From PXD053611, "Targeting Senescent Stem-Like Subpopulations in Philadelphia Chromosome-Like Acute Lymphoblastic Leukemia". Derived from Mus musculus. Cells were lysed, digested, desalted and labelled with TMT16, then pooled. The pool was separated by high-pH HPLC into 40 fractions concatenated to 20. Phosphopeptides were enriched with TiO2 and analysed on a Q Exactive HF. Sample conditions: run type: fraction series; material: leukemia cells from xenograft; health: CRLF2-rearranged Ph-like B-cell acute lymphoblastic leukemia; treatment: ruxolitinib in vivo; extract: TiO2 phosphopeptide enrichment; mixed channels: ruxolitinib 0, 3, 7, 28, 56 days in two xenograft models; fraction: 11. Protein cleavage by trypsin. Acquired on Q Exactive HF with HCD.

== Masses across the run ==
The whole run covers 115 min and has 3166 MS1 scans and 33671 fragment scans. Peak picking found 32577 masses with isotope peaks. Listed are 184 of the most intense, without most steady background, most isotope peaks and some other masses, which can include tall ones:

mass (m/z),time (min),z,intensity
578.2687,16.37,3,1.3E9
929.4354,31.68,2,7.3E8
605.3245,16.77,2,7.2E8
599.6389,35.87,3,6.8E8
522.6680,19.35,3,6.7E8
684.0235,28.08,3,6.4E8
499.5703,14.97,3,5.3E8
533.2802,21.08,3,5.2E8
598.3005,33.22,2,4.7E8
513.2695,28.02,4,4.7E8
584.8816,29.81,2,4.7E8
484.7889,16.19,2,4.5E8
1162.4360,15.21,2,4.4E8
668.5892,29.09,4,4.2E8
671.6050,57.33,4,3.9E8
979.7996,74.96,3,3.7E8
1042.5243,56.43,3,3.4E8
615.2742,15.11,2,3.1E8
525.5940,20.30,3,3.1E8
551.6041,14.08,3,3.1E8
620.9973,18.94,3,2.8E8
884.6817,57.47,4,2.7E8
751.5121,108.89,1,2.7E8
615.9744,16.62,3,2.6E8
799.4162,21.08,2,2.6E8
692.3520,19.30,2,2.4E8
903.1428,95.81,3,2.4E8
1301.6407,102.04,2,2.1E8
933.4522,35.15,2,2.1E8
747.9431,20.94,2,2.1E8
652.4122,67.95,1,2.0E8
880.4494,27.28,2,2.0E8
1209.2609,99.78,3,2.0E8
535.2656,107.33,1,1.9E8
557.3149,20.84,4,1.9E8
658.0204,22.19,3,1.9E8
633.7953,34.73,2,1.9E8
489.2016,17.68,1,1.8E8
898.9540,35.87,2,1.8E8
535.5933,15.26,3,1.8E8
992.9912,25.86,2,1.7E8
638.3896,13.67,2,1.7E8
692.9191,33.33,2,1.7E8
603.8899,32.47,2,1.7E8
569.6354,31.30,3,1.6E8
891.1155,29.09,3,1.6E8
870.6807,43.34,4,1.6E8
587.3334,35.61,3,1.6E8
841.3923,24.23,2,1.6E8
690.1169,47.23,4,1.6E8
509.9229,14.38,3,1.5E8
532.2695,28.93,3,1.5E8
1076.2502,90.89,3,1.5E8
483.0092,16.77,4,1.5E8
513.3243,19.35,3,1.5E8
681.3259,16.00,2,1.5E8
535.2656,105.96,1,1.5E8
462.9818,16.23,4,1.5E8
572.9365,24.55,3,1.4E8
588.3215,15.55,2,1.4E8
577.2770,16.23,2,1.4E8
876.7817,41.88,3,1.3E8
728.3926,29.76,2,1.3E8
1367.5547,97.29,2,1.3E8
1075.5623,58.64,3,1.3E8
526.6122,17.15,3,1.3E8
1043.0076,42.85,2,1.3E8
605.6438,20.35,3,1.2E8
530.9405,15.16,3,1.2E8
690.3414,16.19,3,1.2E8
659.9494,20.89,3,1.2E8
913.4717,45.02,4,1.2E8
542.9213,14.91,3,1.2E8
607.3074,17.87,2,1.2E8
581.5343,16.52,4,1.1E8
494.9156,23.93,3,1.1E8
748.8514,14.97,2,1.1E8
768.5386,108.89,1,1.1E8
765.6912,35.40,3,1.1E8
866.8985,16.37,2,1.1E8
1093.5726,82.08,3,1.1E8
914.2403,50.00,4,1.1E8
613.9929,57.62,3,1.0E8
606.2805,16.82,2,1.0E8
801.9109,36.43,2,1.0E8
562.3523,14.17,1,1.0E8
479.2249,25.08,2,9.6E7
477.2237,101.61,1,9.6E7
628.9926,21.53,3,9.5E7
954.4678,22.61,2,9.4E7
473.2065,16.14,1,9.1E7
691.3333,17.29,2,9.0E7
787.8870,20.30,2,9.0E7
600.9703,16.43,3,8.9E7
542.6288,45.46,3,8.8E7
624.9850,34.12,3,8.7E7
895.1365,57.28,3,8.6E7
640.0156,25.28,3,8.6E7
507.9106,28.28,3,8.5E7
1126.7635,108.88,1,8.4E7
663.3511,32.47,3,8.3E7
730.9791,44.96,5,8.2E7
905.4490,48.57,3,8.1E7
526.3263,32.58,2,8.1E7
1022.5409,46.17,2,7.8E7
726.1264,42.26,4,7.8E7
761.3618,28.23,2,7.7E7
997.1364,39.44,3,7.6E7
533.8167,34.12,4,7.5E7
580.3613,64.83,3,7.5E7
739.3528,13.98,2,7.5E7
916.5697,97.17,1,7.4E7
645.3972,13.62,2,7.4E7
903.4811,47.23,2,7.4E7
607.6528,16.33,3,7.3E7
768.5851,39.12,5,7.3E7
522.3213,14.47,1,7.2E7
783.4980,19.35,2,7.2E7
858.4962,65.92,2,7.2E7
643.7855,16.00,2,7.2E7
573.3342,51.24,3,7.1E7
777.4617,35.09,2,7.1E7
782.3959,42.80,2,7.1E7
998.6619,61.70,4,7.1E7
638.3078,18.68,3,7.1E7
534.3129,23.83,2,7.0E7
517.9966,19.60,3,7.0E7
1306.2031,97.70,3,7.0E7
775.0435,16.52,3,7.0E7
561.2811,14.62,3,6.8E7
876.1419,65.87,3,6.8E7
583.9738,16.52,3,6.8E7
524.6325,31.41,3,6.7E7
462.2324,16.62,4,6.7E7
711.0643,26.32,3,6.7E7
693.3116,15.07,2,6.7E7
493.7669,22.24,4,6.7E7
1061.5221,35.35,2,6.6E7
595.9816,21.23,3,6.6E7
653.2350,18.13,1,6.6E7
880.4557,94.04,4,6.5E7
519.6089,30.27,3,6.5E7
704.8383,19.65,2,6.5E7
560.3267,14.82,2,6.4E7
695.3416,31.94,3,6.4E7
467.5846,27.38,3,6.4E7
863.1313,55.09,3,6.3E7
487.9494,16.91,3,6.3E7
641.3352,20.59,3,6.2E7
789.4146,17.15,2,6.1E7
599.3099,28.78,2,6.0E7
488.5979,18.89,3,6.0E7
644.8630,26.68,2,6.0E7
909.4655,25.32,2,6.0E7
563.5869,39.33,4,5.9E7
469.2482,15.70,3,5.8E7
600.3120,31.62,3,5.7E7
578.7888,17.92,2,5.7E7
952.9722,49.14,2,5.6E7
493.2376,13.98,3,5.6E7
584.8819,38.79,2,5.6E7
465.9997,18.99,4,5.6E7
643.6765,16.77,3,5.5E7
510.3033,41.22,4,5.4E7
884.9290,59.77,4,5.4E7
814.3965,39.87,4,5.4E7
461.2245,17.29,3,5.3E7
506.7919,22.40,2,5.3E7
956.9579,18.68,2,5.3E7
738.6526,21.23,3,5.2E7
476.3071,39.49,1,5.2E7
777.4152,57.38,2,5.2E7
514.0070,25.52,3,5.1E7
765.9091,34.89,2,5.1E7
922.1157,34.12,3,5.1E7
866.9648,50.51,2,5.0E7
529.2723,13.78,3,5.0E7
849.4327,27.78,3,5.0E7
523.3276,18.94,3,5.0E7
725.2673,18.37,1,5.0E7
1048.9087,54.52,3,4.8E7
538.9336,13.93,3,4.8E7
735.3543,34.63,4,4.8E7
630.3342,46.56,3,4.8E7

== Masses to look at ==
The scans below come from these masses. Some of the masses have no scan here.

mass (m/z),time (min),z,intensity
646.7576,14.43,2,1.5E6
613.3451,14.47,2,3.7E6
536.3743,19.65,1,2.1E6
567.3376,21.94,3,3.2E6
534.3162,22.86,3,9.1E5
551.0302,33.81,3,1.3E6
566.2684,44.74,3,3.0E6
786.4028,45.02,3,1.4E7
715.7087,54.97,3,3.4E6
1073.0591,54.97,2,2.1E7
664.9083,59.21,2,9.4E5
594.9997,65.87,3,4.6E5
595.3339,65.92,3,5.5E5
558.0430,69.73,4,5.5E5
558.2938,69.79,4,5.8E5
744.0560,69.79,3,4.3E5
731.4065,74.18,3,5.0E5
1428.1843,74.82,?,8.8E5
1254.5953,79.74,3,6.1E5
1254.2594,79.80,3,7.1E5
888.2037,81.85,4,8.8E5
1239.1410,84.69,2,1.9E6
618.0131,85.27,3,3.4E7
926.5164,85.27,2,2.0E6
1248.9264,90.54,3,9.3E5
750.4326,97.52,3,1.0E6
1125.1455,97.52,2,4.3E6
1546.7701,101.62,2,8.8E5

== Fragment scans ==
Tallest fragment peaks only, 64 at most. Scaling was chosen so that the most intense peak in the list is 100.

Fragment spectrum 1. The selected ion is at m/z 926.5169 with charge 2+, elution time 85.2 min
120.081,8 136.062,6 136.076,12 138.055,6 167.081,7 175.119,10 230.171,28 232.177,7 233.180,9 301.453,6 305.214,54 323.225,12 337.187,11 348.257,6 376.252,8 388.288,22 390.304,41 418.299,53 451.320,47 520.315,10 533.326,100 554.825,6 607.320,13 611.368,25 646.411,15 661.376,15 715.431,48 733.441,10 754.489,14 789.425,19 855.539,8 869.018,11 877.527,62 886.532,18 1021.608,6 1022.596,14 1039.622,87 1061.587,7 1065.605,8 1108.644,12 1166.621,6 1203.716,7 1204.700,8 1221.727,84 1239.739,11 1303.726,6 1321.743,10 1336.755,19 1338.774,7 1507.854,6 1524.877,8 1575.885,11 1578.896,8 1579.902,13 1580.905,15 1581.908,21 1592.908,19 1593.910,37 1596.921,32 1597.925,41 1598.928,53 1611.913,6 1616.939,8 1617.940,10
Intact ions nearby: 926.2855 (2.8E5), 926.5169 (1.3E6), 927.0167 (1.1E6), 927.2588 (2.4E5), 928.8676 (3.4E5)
Putative IDs: {"(tmtpro)-IDIS(ph)PSTFRK(tmtpro)": "99%"}
Fragment ions: 533.326 b2; 1039.622 y6; 1221.727 y8-H3PO4; 877.527 prec-H3PO4^2+; 305.214 whole tag; 418.299 b1; 715.431 b4-H3PO4; 451.320 y1; 390.304 a1; 611.368 y8-H3PO4^2+; 1336.755 y9-H3PO4; 646.411 b3; 1022.596 y6-NH3; 754.489 y3; 1108.644 y7-H3PO4; 520.315 y6^2+; 855.539 y4; 120.081 immonium F; 1021.608 y6-H2O; 554.825 y7-H3PO4^2+; 1303.726 b9-H3PO4

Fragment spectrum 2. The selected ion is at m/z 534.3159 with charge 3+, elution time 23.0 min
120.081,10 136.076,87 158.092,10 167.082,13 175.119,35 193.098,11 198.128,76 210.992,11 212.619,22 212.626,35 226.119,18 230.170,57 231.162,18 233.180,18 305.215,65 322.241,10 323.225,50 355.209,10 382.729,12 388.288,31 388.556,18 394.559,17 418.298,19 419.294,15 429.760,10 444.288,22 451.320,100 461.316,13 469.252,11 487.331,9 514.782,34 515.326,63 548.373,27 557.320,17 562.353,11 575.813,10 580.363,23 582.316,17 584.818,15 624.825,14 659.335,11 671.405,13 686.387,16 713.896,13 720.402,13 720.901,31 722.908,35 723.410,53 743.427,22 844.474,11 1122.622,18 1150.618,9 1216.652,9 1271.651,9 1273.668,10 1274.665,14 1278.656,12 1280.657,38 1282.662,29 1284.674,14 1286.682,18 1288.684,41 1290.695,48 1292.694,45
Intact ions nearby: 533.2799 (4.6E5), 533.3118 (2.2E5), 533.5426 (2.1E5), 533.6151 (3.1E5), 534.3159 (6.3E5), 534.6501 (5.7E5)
Putative IDs: {"(tmtpro)-RAPQTYEK(tmtpro)": "98%"}
Fragment ions: 451.320 y1; 136.076 immonium Y; 305.215 whole tag; 515.326 b2-NH3; 580.363 y2; 743.427 y3; 1122.622 y7-H2O; 231.162 b1^2+; 461.316 b1; 844.474 y4; 562.353 y2-H2O; 429.760 b5^2+; 575.813 b7^2+; 1150.618 b7

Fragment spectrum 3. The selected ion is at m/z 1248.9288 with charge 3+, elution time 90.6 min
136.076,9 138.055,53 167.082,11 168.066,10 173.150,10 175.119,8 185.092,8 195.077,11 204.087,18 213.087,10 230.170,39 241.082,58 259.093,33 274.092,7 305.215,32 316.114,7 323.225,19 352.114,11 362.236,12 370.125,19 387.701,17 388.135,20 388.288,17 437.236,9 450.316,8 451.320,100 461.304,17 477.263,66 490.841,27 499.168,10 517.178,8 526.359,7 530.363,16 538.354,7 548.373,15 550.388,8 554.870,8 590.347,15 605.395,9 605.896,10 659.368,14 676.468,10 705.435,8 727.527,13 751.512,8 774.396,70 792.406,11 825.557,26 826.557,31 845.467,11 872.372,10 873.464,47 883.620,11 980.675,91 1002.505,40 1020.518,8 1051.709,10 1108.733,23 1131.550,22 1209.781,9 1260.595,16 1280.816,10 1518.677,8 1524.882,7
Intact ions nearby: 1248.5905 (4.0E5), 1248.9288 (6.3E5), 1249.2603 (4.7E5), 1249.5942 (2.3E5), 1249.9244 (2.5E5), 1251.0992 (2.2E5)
Putative IDs: {"(tmtpro)-GDLS(ph)DVEEEEEEEMDVDEATGAPK(tmtpro)K(tmtpro) as its M+1 isotope": "99%"}
Fragment ions: 451.320 y1; 980.675 y3; 774.396 b5-H3PO4; 477.263 b2; 241.082 EE-H2O internal; 873.464 b6-H3PO4; 1002.505 b7-H3PO4; 259.093 EE internal; 305.215 whole tag; 490.841 y3^2+; 1108.733 y5; 1131.550 b8-H3PO4; 388.135 EEE internal; 370.125 EEE-H2O internal; 530.363 PK(tmtpro) internal; 1260.595 b9-H3PO4; 590.347 b3; 659.368 b4-H3PO4; 362.236 b1; 883.620 y2; 1051.709 y4; 872.372 b5; 1280.816 y7; 605.896 y6^2+ 13C; 1209.781 y6; 605.395 y6^2+; 517.178 EEEE internal; 705.435 y8^2+; 554.870 y5^2+; 1518.677 b11-H3PO4; 526.359 y4^2+; 1524.882 y9; 316.114 DEA internal

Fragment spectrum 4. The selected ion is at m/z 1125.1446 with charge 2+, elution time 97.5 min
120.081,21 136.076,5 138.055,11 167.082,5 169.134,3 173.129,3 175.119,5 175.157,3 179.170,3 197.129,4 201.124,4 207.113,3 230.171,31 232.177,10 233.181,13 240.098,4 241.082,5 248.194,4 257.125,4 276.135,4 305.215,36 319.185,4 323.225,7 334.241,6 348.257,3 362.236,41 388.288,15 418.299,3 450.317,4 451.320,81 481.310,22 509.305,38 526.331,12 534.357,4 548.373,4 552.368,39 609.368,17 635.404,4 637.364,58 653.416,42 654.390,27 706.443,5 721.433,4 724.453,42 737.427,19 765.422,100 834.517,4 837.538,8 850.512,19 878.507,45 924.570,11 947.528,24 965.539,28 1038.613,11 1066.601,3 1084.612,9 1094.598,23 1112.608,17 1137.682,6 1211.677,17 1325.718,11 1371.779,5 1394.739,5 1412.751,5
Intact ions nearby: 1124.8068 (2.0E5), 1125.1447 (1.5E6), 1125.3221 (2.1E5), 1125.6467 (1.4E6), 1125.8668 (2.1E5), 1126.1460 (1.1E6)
Putative IDs: {"(tmtpro)-GFQQISFVNSIATTK(tmtpro)": "99%"}
Fragment ions: 765.422 b4; 451.320 y1; 637.364 b3; 878.507 b5; 653.416 y3; 724.453 y4; 362.236 b1; 552.368 y2; 509.305 b2; 305.215 whole tag; 965.539 b6; 947.528 b6-H2O; 1094.598 b7-H2O; 481.310 a2; 120.081 immonium F; 737.427 a4; 850.512 a5; 1112.608 b7; 609.368 a3; 1211.677 b8; 1038.613 y7; 924.570 y6; 1325.718 b9; 1084.612 a7; 837.538 y5; 1137.682 y8; 334.241 a1; 706.443 y4-H2O; 1412.751 b10; 1371.779 y10; 1394.739 b10-H2O; 257.125 QQ internal; 534.357 y2-H2O; 276.135 FQ internal; 201.124 IS internal; 635.404 y3-H2O; 173.129 IS-CO internal

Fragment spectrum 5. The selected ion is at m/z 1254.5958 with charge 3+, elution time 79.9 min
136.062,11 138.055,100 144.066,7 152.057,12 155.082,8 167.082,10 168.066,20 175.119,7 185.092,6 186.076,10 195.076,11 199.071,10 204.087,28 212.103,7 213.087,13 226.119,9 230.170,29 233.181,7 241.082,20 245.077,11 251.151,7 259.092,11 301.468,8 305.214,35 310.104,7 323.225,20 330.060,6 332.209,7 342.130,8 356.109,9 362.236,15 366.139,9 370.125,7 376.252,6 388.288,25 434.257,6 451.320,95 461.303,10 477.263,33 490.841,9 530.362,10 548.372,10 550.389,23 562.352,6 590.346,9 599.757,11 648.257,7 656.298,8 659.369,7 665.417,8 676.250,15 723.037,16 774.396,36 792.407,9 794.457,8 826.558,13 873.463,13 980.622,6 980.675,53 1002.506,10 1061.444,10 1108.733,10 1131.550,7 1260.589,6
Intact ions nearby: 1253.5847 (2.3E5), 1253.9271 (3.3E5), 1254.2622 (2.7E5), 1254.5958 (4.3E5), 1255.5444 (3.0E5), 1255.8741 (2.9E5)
Putative IDs: {"(tmtpro)-GDLS(ph)DVEEEEEEEM(ox)DVDEATGAPK(tmtpro)K(tmtpro) as its M+2 isotope": "85%"}
Fragment ions: 451.320 y1; 980.675 y3; 774.396 b5-H3PO4; 305.214 whole tag; 477.263 b2; 362.236 b1; 873.463 b6-H3PO4; 1002.506 b7-H3PO4; 1108.733 y5; 226.119 GAP internal; 490.841 y3^2+; 590.346 b3; 1131.550 b8-H3PO4; 659.369 b4-H3PO4; 562.352 a3; 1260.589 b9-H3PO4

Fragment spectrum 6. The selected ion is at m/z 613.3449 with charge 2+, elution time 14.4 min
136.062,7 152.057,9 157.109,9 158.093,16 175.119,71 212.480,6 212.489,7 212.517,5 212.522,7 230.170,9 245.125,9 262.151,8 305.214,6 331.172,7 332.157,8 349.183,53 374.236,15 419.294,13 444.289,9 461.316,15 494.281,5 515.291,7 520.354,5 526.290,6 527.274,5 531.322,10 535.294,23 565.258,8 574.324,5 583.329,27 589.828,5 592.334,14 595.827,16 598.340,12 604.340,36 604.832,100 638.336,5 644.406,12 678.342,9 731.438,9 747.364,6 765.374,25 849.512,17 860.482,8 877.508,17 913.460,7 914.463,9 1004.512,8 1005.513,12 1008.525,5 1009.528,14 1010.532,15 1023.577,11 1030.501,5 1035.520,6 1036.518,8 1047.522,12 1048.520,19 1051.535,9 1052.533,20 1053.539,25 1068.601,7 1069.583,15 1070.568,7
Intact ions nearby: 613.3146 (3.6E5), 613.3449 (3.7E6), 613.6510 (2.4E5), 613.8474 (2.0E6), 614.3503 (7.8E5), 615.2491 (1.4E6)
Putative IDs: {"(tmtpro)-RSISESSR": "99%"}
Fragment ions: 604.832 prec-NH3^2+; 175.119 y1; 349.183 y3; 604.340 prec-H2O^2+; 765.374 y7; 877.508 b5; 849.512 a5; 158.093 y1-NH3; 461.316 b1; 644.406 b3-NH3; 531.322 b2-NH3; 157.109 y1-H2O; 731.438 b4-NH3; 245.125 y2-NH3; 678.342 y6; 332.157 y3-NH3; 565.258 y5; 262.151 y2; 860.482 b5-NH3; 331.172 y3-H2O; 305.214 whole tag; 526.290 b7^2+; 747.364 y7-H2O; 520.354 a2

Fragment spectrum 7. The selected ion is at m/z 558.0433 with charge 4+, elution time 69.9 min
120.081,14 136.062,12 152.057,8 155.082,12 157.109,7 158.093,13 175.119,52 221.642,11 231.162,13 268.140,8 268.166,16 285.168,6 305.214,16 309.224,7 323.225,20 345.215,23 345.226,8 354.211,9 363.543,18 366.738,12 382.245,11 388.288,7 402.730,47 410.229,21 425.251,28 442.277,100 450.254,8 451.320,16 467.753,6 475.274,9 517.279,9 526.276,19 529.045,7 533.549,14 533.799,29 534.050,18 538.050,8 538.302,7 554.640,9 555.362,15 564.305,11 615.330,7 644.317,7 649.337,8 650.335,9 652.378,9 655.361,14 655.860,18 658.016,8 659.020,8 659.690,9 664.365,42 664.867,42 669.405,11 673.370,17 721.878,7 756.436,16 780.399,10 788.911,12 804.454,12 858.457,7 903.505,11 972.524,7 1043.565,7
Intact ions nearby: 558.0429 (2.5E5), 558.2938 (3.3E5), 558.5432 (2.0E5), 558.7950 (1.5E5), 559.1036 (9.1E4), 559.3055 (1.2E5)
Putative IDs: {"(tmtpro)-RLDDQRAS(ph)FSNLPGLR": "98%"}
Fragment ions: 442.277 y4; 175.119 y1; 402.730 b4^2+; 664.867 y12-H3PO4^2+ 13C; 664.365 y12-H3PO4^2+; 533.799 prec-H3PO4^4+ 13C; 425.251 y4-NH3; 345.215 b3^2+; 534.050 prec-H3PO4^4+ 13C2; 363.543 b6^3+; 305.214 whole tag; 756.436 y7; 268.166 LPG internal; 555.362 y5; 533.549 prec-H3PO4^4+; 120.081 immonium F; 158.093 y1-NH3; 231.162 b1^2+; 155.082 PG internal; 804.454 b4; 788.911 b11-H3PO4^2+; 903.505 y8; 221.642 y4^2+; 669.405 y6; 652.378 y6-NH3; 345.226 y3; 157.109 y1-H2O; 972.524 y9-H3PO4; 721.878 y13-H3PO4^2+; 1043.565 y10-H3PO4; 285.168 QR internal

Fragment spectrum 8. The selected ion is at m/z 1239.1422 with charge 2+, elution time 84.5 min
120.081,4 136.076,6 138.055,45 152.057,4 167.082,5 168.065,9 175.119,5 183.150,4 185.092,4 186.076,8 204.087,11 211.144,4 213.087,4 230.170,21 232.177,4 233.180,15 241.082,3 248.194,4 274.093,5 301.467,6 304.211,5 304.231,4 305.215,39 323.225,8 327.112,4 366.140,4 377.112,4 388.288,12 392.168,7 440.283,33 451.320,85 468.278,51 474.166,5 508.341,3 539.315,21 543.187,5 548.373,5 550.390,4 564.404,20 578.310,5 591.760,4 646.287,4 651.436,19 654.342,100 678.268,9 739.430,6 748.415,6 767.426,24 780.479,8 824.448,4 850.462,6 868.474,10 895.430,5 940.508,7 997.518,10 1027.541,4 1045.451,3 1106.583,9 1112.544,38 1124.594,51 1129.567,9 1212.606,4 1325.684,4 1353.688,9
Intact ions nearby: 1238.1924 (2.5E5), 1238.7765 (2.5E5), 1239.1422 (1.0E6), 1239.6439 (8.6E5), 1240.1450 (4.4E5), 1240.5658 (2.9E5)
Putative IDs: {"(tmtpro)-YADLTEDQLPSC(cam)ESLK(tmtpro)": "99%"}
Fragment ions: 654.342 b3; 451.320 y1; 468.278 b1; 1124.594 y7; 305.215 whole tag; 1112.544 b7; 440.283 a1; 767.426 b4; 539.315 b2; 564.404 y2; 651.436 y3; 868.474 b5; 997.518 b6; 1353.688 b9; 1106.583 y7-H2O; 780.479 y4; 940.508 y5; 850.462 b5-H2O; 739.430 a4; 136.076 immonium Y; 167.082 PS-H2O internal; 474.166 PSC(cam)E internal; 1027.541 y6; 377.112 SC(cam)E internal; 1325.684 a9; 183.150 LP-CO internal; 211.144 LP internal; 185.092 PS internal

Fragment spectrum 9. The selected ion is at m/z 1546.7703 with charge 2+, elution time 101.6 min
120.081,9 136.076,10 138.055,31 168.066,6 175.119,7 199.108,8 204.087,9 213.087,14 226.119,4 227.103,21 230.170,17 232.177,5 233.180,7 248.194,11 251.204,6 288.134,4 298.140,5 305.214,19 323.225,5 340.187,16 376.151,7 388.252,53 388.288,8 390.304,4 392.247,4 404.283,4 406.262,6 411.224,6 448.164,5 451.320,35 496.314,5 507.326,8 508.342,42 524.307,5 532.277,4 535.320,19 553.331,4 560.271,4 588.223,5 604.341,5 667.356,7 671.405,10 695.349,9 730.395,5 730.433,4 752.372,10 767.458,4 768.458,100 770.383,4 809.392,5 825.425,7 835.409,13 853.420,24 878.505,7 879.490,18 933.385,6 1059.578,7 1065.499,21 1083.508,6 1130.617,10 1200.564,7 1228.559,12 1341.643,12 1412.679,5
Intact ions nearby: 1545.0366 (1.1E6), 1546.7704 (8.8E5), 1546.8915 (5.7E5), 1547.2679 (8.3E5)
Putative IDs: {"(tmtpro)-T(ph)FC(cam)GTPDYIAPEIIAYQPYGK(tmtpro)": "90%", "(tmtpro)-TFC(cam)GT(ph)PDYIAPEIIAYQPYGK(tmtpro)": "5%"}
Too few site-determining ions to place the modification firmly.
Fragment ions, assuming the first: 768.458 y4; 508.342 y2; 451.320 y1; 853.420 b5-H3PO4; 227.103 PE internal; 1065.499 b7-H3PO4; 305.214 whole tag; 535.320 b2-H3PO4; 879.490 y5-NH3; 340.187 PEI internal; 213.087 PD internal; 1228.559 b8-H3PO4; 1341.643 b9-H3PO4; 136.076 immonium Y; 671.405 y3; 752.372 b4-H3PO4; 1130.617 y7; 120.081 immonium F; 695.349 b3-H3PO4; 199.108 TP internal; 1059.578 y6; 376.151 PDY internal; 933.385 b5-H2O; 411.224 IAPE internal; 1412.679 b10-H3PO4; 298.140 APE internal; 524.307 PEIIA internal; 560.271 PDYIA internal; 226.119 QP internal

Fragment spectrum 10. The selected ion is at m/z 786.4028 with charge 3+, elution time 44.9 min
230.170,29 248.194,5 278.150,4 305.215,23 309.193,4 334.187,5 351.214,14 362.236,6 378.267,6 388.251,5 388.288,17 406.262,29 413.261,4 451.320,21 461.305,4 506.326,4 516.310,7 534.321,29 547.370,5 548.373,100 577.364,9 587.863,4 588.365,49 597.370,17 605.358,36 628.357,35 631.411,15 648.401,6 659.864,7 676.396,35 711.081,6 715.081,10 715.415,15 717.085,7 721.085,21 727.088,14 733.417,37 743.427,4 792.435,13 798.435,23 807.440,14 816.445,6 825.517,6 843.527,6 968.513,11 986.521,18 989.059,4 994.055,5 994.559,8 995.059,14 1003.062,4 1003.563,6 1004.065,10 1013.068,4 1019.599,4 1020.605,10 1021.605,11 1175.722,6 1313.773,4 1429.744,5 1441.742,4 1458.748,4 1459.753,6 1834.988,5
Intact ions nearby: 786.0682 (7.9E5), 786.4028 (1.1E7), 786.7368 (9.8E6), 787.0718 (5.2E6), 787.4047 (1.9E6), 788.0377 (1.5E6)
Putative IDs: {"(tmtpro)-TQAAGPSS(ph)PPRPPT(ph)PK(tmtpro)": "85%", "(tmtpro)-TQAAGPS(ph)SPPRPPT(ph)PK(tmtpro)": "15%"}
Too few site-determining ions to place the modification firmly.
Fragment ions, assuming the first: 548.373 y2; 588.365 y8-H3PO4^2+; 733.417 b5; 605.358 b3; 676.396 b4; 406.262 b1; 534.321 b2; 305.215 whole tag; 451.320 y1; 986.521 b8-H3PO4; 631.411 y3-H3PO4; 351.214 PPR internal; 577.364 a3; 516.310 b2-H2O; 825.517 y5-H3PO4; 1175.722 y8-H3PO4; 648.401 a4; 378.267 a1; 1429.744 y10-H3PO4; 506.326 a2; 413.261 y5-H3PO4^2+

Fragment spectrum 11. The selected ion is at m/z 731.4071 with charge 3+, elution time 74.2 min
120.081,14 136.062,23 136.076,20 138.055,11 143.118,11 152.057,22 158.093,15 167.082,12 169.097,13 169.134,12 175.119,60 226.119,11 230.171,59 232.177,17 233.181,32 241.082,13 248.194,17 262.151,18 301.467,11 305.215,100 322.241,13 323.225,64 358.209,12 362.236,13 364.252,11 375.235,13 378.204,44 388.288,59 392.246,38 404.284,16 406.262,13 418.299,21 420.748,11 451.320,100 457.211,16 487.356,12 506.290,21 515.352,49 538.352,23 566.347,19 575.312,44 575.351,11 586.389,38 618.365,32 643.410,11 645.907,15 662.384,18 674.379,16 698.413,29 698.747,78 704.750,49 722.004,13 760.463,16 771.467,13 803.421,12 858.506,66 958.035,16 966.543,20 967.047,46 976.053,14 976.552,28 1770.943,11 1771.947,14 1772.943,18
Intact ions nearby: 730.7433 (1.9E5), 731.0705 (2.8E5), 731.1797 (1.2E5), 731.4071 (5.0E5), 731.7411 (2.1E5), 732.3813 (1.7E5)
Putative IDs: {"(tmtpro)-SNS(ph)VEK(tmtpro)PVSSLLSR as its M+1 isotope": "95%"}
Fragment ions: 305.215 whole tag; 698.747 prec-H3PO4^3+ 13C; 858.506 y8; 175.119 y1; 575.312 b3-H3PO4; 392.246 b1; 618.365 b6-H3PO4^2+; 698.413 prec-H3PO4^3+; 506.290 b2; 662.384 y6; 262.151 y2; 674.379 b4-H3PO4; 645.907 y9^2+; 158.093 y1-NH3; 375.235 y3; 803.421 b5-H3PO4; 358.209 y3-NH3; 364.252 a1; 420.748 y8-H2O^2+; 575.351 y5

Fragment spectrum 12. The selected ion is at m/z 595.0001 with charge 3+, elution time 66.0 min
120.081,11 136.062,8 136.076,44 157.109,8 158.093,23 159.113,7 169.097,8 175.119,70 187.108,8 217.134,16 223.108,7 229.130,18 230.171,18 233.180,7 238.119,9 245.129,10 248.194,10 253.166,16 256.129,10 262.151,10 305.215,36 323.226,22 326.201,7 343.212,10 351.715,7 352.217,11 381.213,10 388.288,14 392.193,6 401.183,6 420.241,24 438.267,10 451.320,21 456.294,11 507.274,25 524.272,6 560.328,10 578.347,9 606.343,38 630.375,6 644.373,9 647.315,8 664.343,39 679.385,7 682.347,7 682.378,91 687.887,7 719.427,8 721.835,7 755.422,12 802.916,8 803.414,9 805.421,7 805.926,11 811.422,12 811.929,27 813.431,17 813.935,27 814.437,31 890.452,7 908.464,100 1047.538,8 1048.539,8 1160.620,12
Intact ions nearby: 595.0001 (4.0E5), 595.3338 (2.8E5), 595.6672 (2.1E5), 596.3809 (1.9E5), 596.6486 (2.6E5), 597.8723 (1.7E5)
Putative IDs: {"(tmtpro)-DSVLRPFPASYAR": "99%"}
Fragment ions: 908.464 y8; 682.378 y12^2+; 175.119 y1; 136.076 immonium Y; 664.343 y6; 606.343 b3; 305.215 whole tag; 507.274 b2; 420.241 b1; 158.093 y1-NH3; 229.130 y2-NH3; 217.134 PF-CO internal; 1160.620 y10-NH3; 456.294 SVLR internal; 120.081 immonium F; 438.267 b5^2+; 560.328 b7^2+; 245.129 PF internal; 256.129 PAS internal; 238.119 PAS-H2O internal; 644.373 b9^2+; 578.347 a3; 157.109 y1-H2O; 719.427 b4; 187.108 SV internal; 647.315 y6-NH3; 1048.539 y9-NH3 13C; 169.097 PA internal; 1047.538 y9-NH3; 159.113 SV-CO internal; 687.887 b10^2+; 890.452 y8-H2O; 524.272 y9-NH3^2+; 392.193 y3-NH3

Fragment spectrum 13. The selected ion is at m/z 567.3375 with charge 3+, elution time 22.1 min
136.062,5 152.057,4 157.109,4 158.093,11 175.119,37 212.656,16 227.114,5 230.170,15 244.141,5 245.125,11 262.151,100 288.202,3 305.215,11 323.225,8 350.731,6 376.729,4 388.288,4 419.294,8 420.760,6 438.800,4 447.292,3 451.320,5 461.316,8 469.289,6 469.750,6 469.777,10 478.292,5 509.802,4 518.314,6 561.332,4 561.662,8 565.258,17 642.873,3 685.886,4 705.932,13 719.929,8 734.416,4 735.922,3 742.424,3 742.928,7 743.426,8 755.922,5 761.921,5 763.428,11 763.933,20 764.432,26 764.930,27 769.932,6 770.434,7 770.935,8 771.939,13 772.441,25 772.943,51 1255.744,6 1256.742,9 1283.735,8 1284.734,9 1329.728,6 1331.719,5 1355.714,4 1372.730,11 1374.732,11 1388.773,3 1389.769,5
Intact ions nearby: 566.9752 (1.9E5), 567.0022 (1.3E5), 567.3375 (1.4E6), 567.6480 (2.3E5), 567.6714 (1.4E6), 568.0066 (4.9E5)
Putative IDs: {"(tmtpro)-RK(tmtpro)LESSESR": "98%"}
Fragment ions: 262.151 y2; 175.119 y1; 565.258 y5; 245.125 y2-NH3; 158.093 y1-NH3; 305.215 whole tag; 719.929 b7^2+; 561.662 prec-NH3^3+; 461.316 b1; 244.141 y2-H2O; 561.332 prec-H2O^3+; 157.109 y1-H2O; 438.800 b2-NH3^2+

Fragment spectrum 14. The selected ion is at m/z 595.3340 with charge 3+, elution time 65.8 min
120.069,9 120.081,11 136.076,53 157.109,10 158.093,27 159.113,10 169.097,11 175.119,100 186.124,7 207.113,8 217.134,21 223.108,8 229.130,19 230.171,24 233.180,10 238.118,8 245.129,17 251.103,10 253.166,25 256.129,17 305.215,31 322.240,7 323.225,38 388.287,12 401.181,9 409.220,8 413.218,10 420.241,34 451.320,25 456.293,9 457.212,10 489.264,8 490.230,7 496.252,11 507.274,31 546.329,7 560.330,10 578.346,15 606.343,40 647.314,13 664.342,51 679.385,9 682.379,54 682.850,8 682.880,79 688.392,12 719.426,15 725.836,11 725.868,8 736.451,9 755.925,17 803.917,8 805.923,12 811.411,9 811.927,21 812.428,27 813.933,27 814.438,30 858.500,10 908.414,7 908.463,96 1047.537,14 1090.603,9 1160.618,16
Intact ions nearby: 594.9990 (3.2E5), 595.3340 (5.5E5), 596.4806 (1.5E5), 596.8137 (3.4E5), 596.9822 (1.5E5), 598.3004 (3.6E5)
Putative IDs: {"(tmtpro)-DSVLRPFPASYAR as its M+1 isotope": "99%"}
Fragment ions: 175.119 y1; 908.463 y8; 682.880 y12^2+ 13C; 682.379 y12^2+; 136.076 immonium Y; 664.342 y6; 606.343 b3; 420.241 b1; 507.274 b2; 305.215 whole tag; 158.093 y1-NH3; 217.134 PF-CO internal; 229.130 y2-NH3; 256.129 PAS internal; 245.129 PF internal; 1160.618 y10-NH3; 719.426 b4; 578.346 a3; 1047.537 y9-NH3; 647.314 y6-NH3; 120.081 immonium F; 496.252 y4; 169.097 PA internal; 858.500 b5-NH3; 251.103 SY internal; 560.330 b7^2+; 157.109 y1-H2O; 413.218 PFPA internal; 456.293 SVLR internal; 811.411 y7; 489.264 b2-H2O; 409.220 y3; 238.118 PAS-H2O internal; 223.108 SY-CO internal; 490.230 PASYA internal

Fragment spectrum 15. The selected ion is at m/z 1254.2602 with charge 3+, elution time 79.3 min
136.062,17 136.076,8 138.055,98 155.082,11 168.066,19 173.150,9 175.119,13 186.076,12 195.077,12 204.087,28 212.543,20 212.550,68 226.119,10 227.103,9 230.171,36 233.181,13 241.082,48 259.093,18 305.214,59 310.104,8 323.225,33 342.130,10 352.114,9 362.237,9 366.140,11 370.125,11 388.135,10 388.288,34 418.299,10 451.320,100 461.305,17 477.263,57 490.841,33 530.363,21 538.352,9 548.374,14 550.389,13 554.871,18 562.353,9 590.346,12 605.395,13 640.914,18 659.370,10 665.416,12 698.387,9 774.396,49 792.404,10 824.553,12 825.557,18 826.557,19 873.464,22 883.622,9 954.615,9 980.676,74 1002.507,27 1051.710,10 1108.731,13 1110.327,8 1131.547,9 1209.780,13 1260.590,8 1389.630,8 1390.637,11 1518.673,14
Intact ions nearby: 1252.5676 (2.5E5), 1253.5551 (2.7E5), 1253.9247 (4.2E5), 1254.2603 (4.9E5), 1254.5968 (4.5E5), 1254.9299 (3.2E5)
Putative IDs: {"(tmtpro)-GDLS(ph)DVEEEEEEEM(ox)DVDEATGAPK(tmtpro)K(tmtpro) as its M+1 isotope": "99%"}
Fragment ions: 451.320 y1; 980.676 y3; 305.214 whole tag; 477.263 b2; 774.396 b5-H3PO4; 490.841 y3^2+; 1002.507 b7-H3PO4; 873.464 b6-H3PO4; 640.914 y7^2+; 554.871 y5^2+; 1518.673 b11-H3PO4; 1209.780 y6; 605.395 y6^2+; 1108.731 y5; 590.346 b3; 1390.637 b10-H3PO4 13C; 370.125 EEE-H2O internal; 226.119 GAP internal; 1051.710 y4; 388.135 EEE internal; 659.370 b4-H3PO4; 362.237 b1; 1131.547 b8-H3PO4; 883.622 y2; 562.353 a3; 1260.590 b9-H3PO4; 1389.630 b10-H3PO4

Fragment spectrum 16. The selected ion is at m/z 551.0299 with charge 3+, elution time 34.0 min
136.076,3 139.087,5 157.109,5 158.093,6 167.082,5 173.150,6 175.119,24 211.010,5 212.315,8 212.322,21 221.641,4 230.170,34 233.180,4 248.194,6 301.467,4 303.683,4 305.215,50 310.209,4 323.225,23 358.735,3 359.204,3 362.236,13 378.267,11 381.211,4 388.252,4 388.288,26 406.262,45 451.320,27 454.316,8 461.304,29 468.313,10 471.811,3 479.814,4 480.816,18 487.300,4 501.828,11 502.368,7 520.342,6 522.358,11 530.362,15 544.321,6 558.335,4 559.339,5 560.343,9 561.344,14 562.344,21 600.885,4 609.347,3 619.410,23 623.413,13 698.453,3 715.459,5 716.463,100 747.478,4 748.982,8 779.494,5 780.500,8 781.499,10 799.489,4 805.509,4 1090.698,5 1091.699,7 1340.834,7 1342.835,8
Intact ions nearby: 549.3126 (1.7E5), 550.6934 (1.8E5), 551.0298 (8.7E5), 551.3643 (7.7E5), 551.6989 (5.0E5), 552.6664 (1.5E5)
Putative IDs: {"(tmtpro)-TPK(tmtpro)PPAK(tmtpro)": "95%"}
Fragment ions: 716.463 y4; 305.215 whole tag; 406.262 b1; 451.320 y1; 619.410 y3; 623.413 y6^2+; 378.267 a1; 522.358 y2; 468.313 b3^2+; 310.209 y3^2+; 600.885 b6^2+; 358.735 y4^2+; 698.453 y4-H2O

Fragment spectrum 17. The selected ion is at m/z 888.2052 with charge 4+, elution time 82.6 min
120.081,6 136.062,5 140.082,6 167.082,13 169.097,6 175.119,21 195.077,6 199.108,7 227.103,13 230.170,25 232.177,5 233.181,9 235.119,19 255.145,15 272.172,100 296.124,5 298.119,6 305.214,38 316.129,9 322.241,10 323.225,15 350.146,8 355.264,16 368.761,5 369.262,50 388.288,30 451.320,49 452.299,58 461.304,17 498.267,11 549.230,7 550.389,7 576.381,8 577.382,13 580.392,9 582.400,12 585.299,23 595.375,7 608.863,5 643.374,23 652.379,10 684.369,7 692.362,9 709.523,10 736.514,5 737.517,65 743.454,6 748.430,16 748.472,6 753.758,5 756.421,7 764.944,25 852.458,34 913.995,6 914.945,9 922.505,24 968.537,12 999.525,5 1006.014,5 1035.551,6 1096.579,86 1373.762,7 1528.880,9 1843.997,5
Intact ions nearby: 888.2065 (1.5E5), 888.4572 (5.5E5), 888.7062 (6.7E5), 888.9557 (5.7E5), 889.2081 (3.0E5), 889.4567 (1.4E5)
Putative IDs: none found

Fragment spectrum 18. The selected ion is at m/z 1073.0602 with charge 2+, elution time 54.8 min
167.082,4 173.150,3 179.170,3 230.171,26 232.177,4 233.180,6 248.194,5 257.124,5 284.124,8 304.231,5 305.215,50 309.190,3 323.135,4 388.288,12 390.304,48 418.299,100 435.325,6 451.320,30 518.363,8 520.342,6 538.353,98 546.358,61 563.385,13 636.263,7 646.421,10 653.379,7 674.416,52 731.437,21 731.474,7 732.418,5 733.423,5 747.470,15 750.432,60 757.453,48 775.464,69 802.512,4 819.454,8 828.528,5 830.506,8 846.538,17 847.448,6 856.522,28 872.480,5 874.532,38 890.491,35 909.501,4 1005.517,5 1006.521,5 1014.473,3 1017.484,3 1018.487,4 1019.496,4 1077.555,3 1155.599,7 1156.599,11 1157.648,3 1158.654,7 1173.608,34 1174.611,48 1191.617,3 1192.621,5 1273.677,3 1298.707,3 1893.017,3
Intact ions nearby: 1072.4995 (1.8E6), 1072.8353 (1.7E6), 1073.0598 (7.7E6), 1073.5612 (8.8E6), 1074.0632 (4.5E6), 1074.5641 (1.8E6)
Putative IDs: {"(tmtpro)-LQQTVPADAS(ph)PDSK(tmtpro)": "99%"}
Fragment ions: 418.299 b1; 538.353 y2; 775.464 b4; 546.358 b2; 750.432 y4; 674.416 b3; 305.215 whole tag; 757.453 b4-H2O; 1174.611 y9-H3PO4 13C; 390.304 a1; 874.532 b5; 890.491 y6-H3PO4; 1173.608 y9-H3PO4; 451.320 y1; 856.522 b5-H2O; 846.538 a5; 747.470 a4; 646.421 a3; 518.363 a2; 819.454 y5-H3PO4; 284.124 PAD internal; 653.379 y3; 520.342 y2-H2O; 1006.521 y7-H3PO4 13C; 732.418 y4-H2O; 257.124 QQ internal; 1005.517 y7-H3PO4; 1157.648 b8

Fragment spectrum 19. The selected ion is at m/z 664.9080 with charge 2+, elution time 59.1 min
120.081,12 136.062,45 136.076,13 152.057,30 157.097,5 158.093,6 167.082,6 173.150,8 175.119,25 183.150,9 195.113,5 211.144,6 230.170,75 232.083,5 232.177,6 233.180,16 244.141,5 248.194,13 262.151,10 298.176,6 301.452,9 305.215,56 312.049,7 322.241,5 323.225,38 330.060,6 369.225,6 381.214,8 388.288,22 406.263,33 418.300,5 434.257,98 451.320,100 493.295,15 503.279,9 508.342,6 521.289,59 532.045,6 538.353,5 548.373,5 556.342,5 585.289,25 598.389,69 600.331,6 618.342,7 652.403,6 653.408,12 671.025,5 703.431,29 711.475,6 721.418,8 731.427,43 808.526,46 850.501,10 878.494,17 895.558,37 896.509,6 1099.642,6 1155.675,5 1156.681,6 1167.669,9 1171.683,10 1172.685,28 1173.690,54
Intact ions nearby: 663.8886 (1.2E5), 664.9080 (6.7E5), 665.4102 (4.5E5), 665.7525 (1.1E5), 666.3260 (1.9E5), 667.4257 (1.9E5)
Putative IDs: no peptide assigned

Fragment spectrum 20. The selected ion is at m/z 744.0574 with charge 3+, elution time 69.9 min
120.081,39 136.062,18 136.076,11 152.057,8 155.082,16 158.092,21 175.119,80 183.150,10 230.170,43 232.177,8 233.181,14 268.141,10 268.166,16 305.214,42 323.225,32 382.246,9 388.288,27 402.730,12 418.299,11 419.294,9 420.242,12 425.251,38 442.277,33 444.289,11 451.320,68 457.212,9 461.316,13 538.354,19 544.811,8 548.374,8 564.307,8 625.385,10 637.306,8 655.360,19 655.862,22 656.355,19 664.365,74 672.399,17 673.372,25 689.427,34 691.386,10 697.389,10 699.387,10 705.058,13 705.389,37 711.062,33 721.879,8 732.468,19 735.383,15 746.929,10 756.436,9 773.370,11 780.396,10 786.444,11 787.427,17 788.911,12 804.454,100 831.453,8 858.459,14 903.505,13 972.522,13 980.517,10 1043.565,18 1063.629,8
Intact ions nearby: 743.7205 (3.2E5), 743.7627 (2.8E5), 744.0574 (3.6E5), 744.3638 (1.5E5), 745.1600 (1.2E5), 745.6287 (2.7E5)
Putative IDs: {"(tmtpro)-RLDDQRAS(ph)FSNLPGLR as its M+1 isotope": "98%"}
Fragment ions: 804.454 b4; 175.119 y1; 664.365 y12-H3PO4^2+; 305.214 whole tag; 120.081 immonium F; 425.251 y4-NH3; 689.427 b3; 711.062 prec-H3PO4^3+; 442.277 y4; 158.092 y1-NH3; 1043.565 y10-H3PO4; 672.399 b3-NH3; 787.427 b4-NH3; 268.166 LPG internal; 155.082 PG internal; 972.522 y9-H3PO4; 461.316 b1; 903.505 y8; 402.730 b4^2+; 788.911 b11-H3PO4^2+; 786.444 b4-H2O; 756.436 y7; 721.879 y13-H3PO4^2+; 544.811 b6^2+

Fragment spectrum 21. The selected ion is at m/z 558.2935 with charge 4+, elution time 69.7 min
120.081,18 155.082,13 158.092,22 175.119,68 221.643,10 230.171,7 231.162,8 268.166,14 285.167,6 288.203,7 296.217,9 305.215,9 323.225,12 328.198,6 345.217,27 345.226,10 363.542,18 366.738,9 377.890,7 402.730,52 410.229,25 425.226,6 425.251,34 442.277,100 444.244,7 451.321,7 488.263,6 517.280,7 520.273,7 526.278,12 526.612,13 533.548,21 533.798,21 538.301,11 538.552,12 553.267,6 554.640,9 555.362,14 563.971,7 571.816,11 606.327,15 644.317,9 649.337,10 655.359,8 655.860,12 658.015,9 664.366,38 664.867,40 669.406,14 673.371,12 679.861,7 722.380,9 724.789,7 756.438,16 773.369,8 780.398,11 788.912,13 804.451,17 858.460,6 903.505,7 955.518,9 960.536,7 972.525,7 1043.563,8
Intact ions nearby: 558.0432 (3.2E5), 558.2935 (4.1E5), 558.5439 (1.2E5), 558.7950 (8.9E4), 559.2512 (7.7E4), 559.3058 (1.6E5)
Putative IDs: {"(tmtpro)-RLDDQRAS(ph)FSNLPGLR as its M+1 isotope": "98%"}
Fragment ions: 442.277 y4; 175.119 y1; 402.730 b4^2+; 664.867 y12-H3PO4^2+ 13C; 664.366 y12-H3PO4^2+; 425.251 y4-NH3; 345.217 b3^2+; 158.092 y1-NH3; 533.798 prec-H3PO4^4+ 13C; 533.548 prec-H3PO4^4+; 363.542 b6^3+; 120.081 immonium F; 804.451 b4; 756.438 y7; 555.362 y5; 669.406 y6; 268.166 LPG internal; 155.082 PG internal; 788.912 b11-H3PO4^2+; 571.816 b7-NH3^2+; 345.226 y3; 221.643 y4^2+; 305.215 whole tag; 1043.563 y10-H3PO4; 231.162 b1^2+; 972.525 y9-H3PO4; 903.505 y8; 288.203 y2; 328.198 y3-NH3; 285.167 QR internal

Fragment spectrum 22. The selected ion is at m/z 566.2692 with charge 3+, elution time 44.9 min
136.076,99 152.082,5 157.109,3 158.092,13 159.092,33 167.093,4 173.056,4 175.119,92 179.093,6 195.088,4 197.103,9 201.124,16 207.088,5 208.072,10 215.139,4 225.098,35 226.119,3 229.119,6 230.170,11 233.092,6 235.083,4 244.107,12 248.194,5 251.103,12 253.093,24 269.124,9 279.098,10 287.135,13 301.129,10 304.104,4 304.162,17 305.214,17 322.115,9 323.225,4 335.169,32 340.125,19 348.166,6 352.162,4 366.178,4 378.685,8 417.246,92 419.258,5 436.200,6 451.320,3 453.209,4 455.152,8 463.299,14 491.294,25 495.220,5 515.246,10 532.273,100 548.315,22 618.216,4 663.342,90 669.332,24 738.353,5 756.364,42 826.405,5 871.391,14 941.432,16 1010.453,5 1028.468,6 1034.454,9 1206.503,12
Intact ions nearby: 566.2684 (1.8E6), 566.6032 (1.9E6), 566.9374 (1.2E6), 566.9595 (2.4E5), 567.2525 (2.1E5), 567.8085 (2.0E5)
Putative IDs: {"(tmtpro)-WGDYDSHDIER": "99%"}
Fragment ions: 532.273 y4; 136.076 immonium Y; 175.119 y1; 417.246 y3; 663.342 b3; 756.364 y6; 225.098 SH internal; 159.092 immonium W; 335.169 y5^2+; 491.294 b1; 253.093 HD internal; 669.332 y5; 548.315 b2; 340.125 DSH internal; 304.162 y2; 305.214 whole tag; 941.432 b5; 201.124 DI-CO internal; 871.391 y7; 463.299 a1; 158.092 y1-NH3; 287.135 y2-NH3; 251.103 DY-CO internal; 1206.503 y10; 515.246 y4-NH3; 279.098 DY internal; 197.103 SH-CO internal; 1034.454 y8; 322.115 DSH-H2O internal; 455.152 DSHD internal; 378.685 y6^2+; 229.119 DI internal; 436.200 y7^2+; 1028.468 b6; 738.353 y6-H2O; 826.405 b4; 1010.453 b6-H2O; 495.220 HDIE internal; 207.088 SH-H2O internal; 173.056 GD internal; 453.209 SHDI internal; 366.178 HDI internal; 157.109 y1-H2O

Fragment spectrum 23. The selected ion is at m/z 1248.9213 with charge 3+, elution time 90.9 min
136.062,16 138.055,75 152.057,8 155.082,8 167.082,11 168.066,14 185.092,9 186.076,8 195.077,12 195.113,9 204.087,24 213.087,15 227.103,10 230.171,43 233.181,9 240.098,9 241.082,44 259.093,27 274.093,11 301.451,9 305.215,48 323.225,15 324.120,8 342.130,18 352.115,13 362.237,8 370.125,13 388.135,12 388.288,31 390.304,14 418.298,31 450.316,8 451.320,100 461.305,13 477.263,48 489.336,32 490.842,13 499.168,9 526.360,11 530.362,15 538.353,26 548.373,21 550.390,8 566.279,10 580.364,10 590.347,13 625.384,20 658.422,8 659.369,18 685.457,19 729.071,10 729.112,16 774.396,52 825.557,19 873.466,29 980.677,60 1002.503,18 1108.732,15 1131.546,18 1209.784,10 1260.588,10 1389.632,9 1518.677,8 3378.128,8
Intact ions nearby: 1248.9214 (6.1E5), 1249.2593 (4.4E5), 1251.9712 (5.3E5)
Putative IDs: {"(tmtpro)-GDLS(ph)DVEEEEEEEMDVDEATGAPK(tmtpro)K(tmtpro) as its M+1 isotope": "99%"}
Fragment ions: 451.320 y1; 980.677 y3; 774.396 b5-H3PO4; 477.263 b2; 305.215 whole tag; 873.466 b6-H3PO4; 1131.546 b8-H3PO4; 1002.503 b7-H3PO4; 659.369 b4-H3PO4; 1108.732 y5; 490.842 y3^2+; 590.347 b3; 370.125 EEE-H2O internal; 388.135 EEE internal; 526.360 y4^2+; 1260.588 b9-H3PO4; 1209.784 y6; 1389.632 b10-H3PO4; 1518.677 b11-H3PO4; 658.422 GAPK(tmtpro) internal; 362.237 b1

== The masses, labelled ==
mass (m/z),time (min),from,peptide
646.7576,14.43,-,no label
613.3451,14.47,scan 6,(tmtpro)-RSISESSR
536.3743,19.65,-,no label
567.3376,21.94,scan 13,(tmtpro)-RK(tmtpro)LESSESR
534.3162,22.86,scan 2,(tmtpro)-RAPQTYEK(tmtpro)
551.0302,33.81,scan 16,(tmtpro)-TPK(tmtpro)PPAK(tmtpro)
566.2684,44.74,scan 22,(tmtpro)-WGDYDSHDIER
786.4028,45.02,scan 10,(tmtpro)-TQAAGPSS(ph)PPRPPT(ph)PK(tmtpro) (site uncertain)
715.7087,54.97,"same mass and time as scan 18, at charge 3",(tmtpro)-LQQTVPADAS(ph)PDSK(tmtpro)
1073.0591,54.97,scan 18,(tmtpro)-LQQTVPADAS(ph)PDSK(tmtpro)
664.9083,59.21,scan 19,no label
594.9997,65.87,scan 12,(tmtpro)-DSVLRPFPASYAR
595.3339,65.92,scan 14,(tmtpro)-DSVLRPFPASYAR as its M+1 isotope
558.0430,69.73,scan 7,(tmtpro)-RLDDQRAS(ph)FSNLPGLR
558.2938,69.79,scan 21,(tmtpro)-RLDDQRAS(ph)FSNLPGLR as its M+1 isotope
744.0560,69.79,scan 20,(tmtpro)-RLDDQRAS(ph)FSNLPGLR as its M+1 isotope
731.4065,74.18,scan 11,(tmtpro)-SNS(ph)VEK(tmtpro)PVSSLLSR as its M+1 isotope
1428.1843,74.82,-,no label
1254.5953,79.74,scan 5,(tmtpro)-GDLS(ph)DVEEEEEEEM(ox)DVDEATGAPK(tmtpro)K(tmtpro) as its M+2 isotope
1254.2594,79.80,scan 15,(tmtpro)-GDLS(ph)DVEEEEEEEM(ox)DVDEATGAPK(tmtpro)K(tmtpro) as its M+1 isotope
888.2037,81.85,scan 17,no label
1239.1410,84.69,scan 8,(tmtpro)-YADLTEDQLPSC(cam)ESLK(tmtpro)
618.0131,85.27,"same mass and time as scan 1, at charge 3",(tmtpro)-IDIS(ph)PSTFRK(tmtpro)
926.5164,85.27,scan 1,(tmtpro)-IDIS(ph)PSTFRK(tmtpro)
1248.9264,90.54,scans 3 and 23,(tmtpro)-GDLS(ph)DVEEEEEEEMDVDEATGAPK(tmtpro)K(tmtpro) as its M+1 isotope
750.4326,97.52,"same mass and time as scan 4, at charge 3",(tmtpro)-GFQQISFVNSIATTK(tmtpro)
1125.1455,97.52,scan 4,(tmtpro)-GFQQISFVNSIATTK(tmtpro)
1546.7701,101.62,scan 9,(tmtpro)-T(ph)FC(cam)GTPDYIAPEIIAYQPYGK(tmtpro) (site uncertain)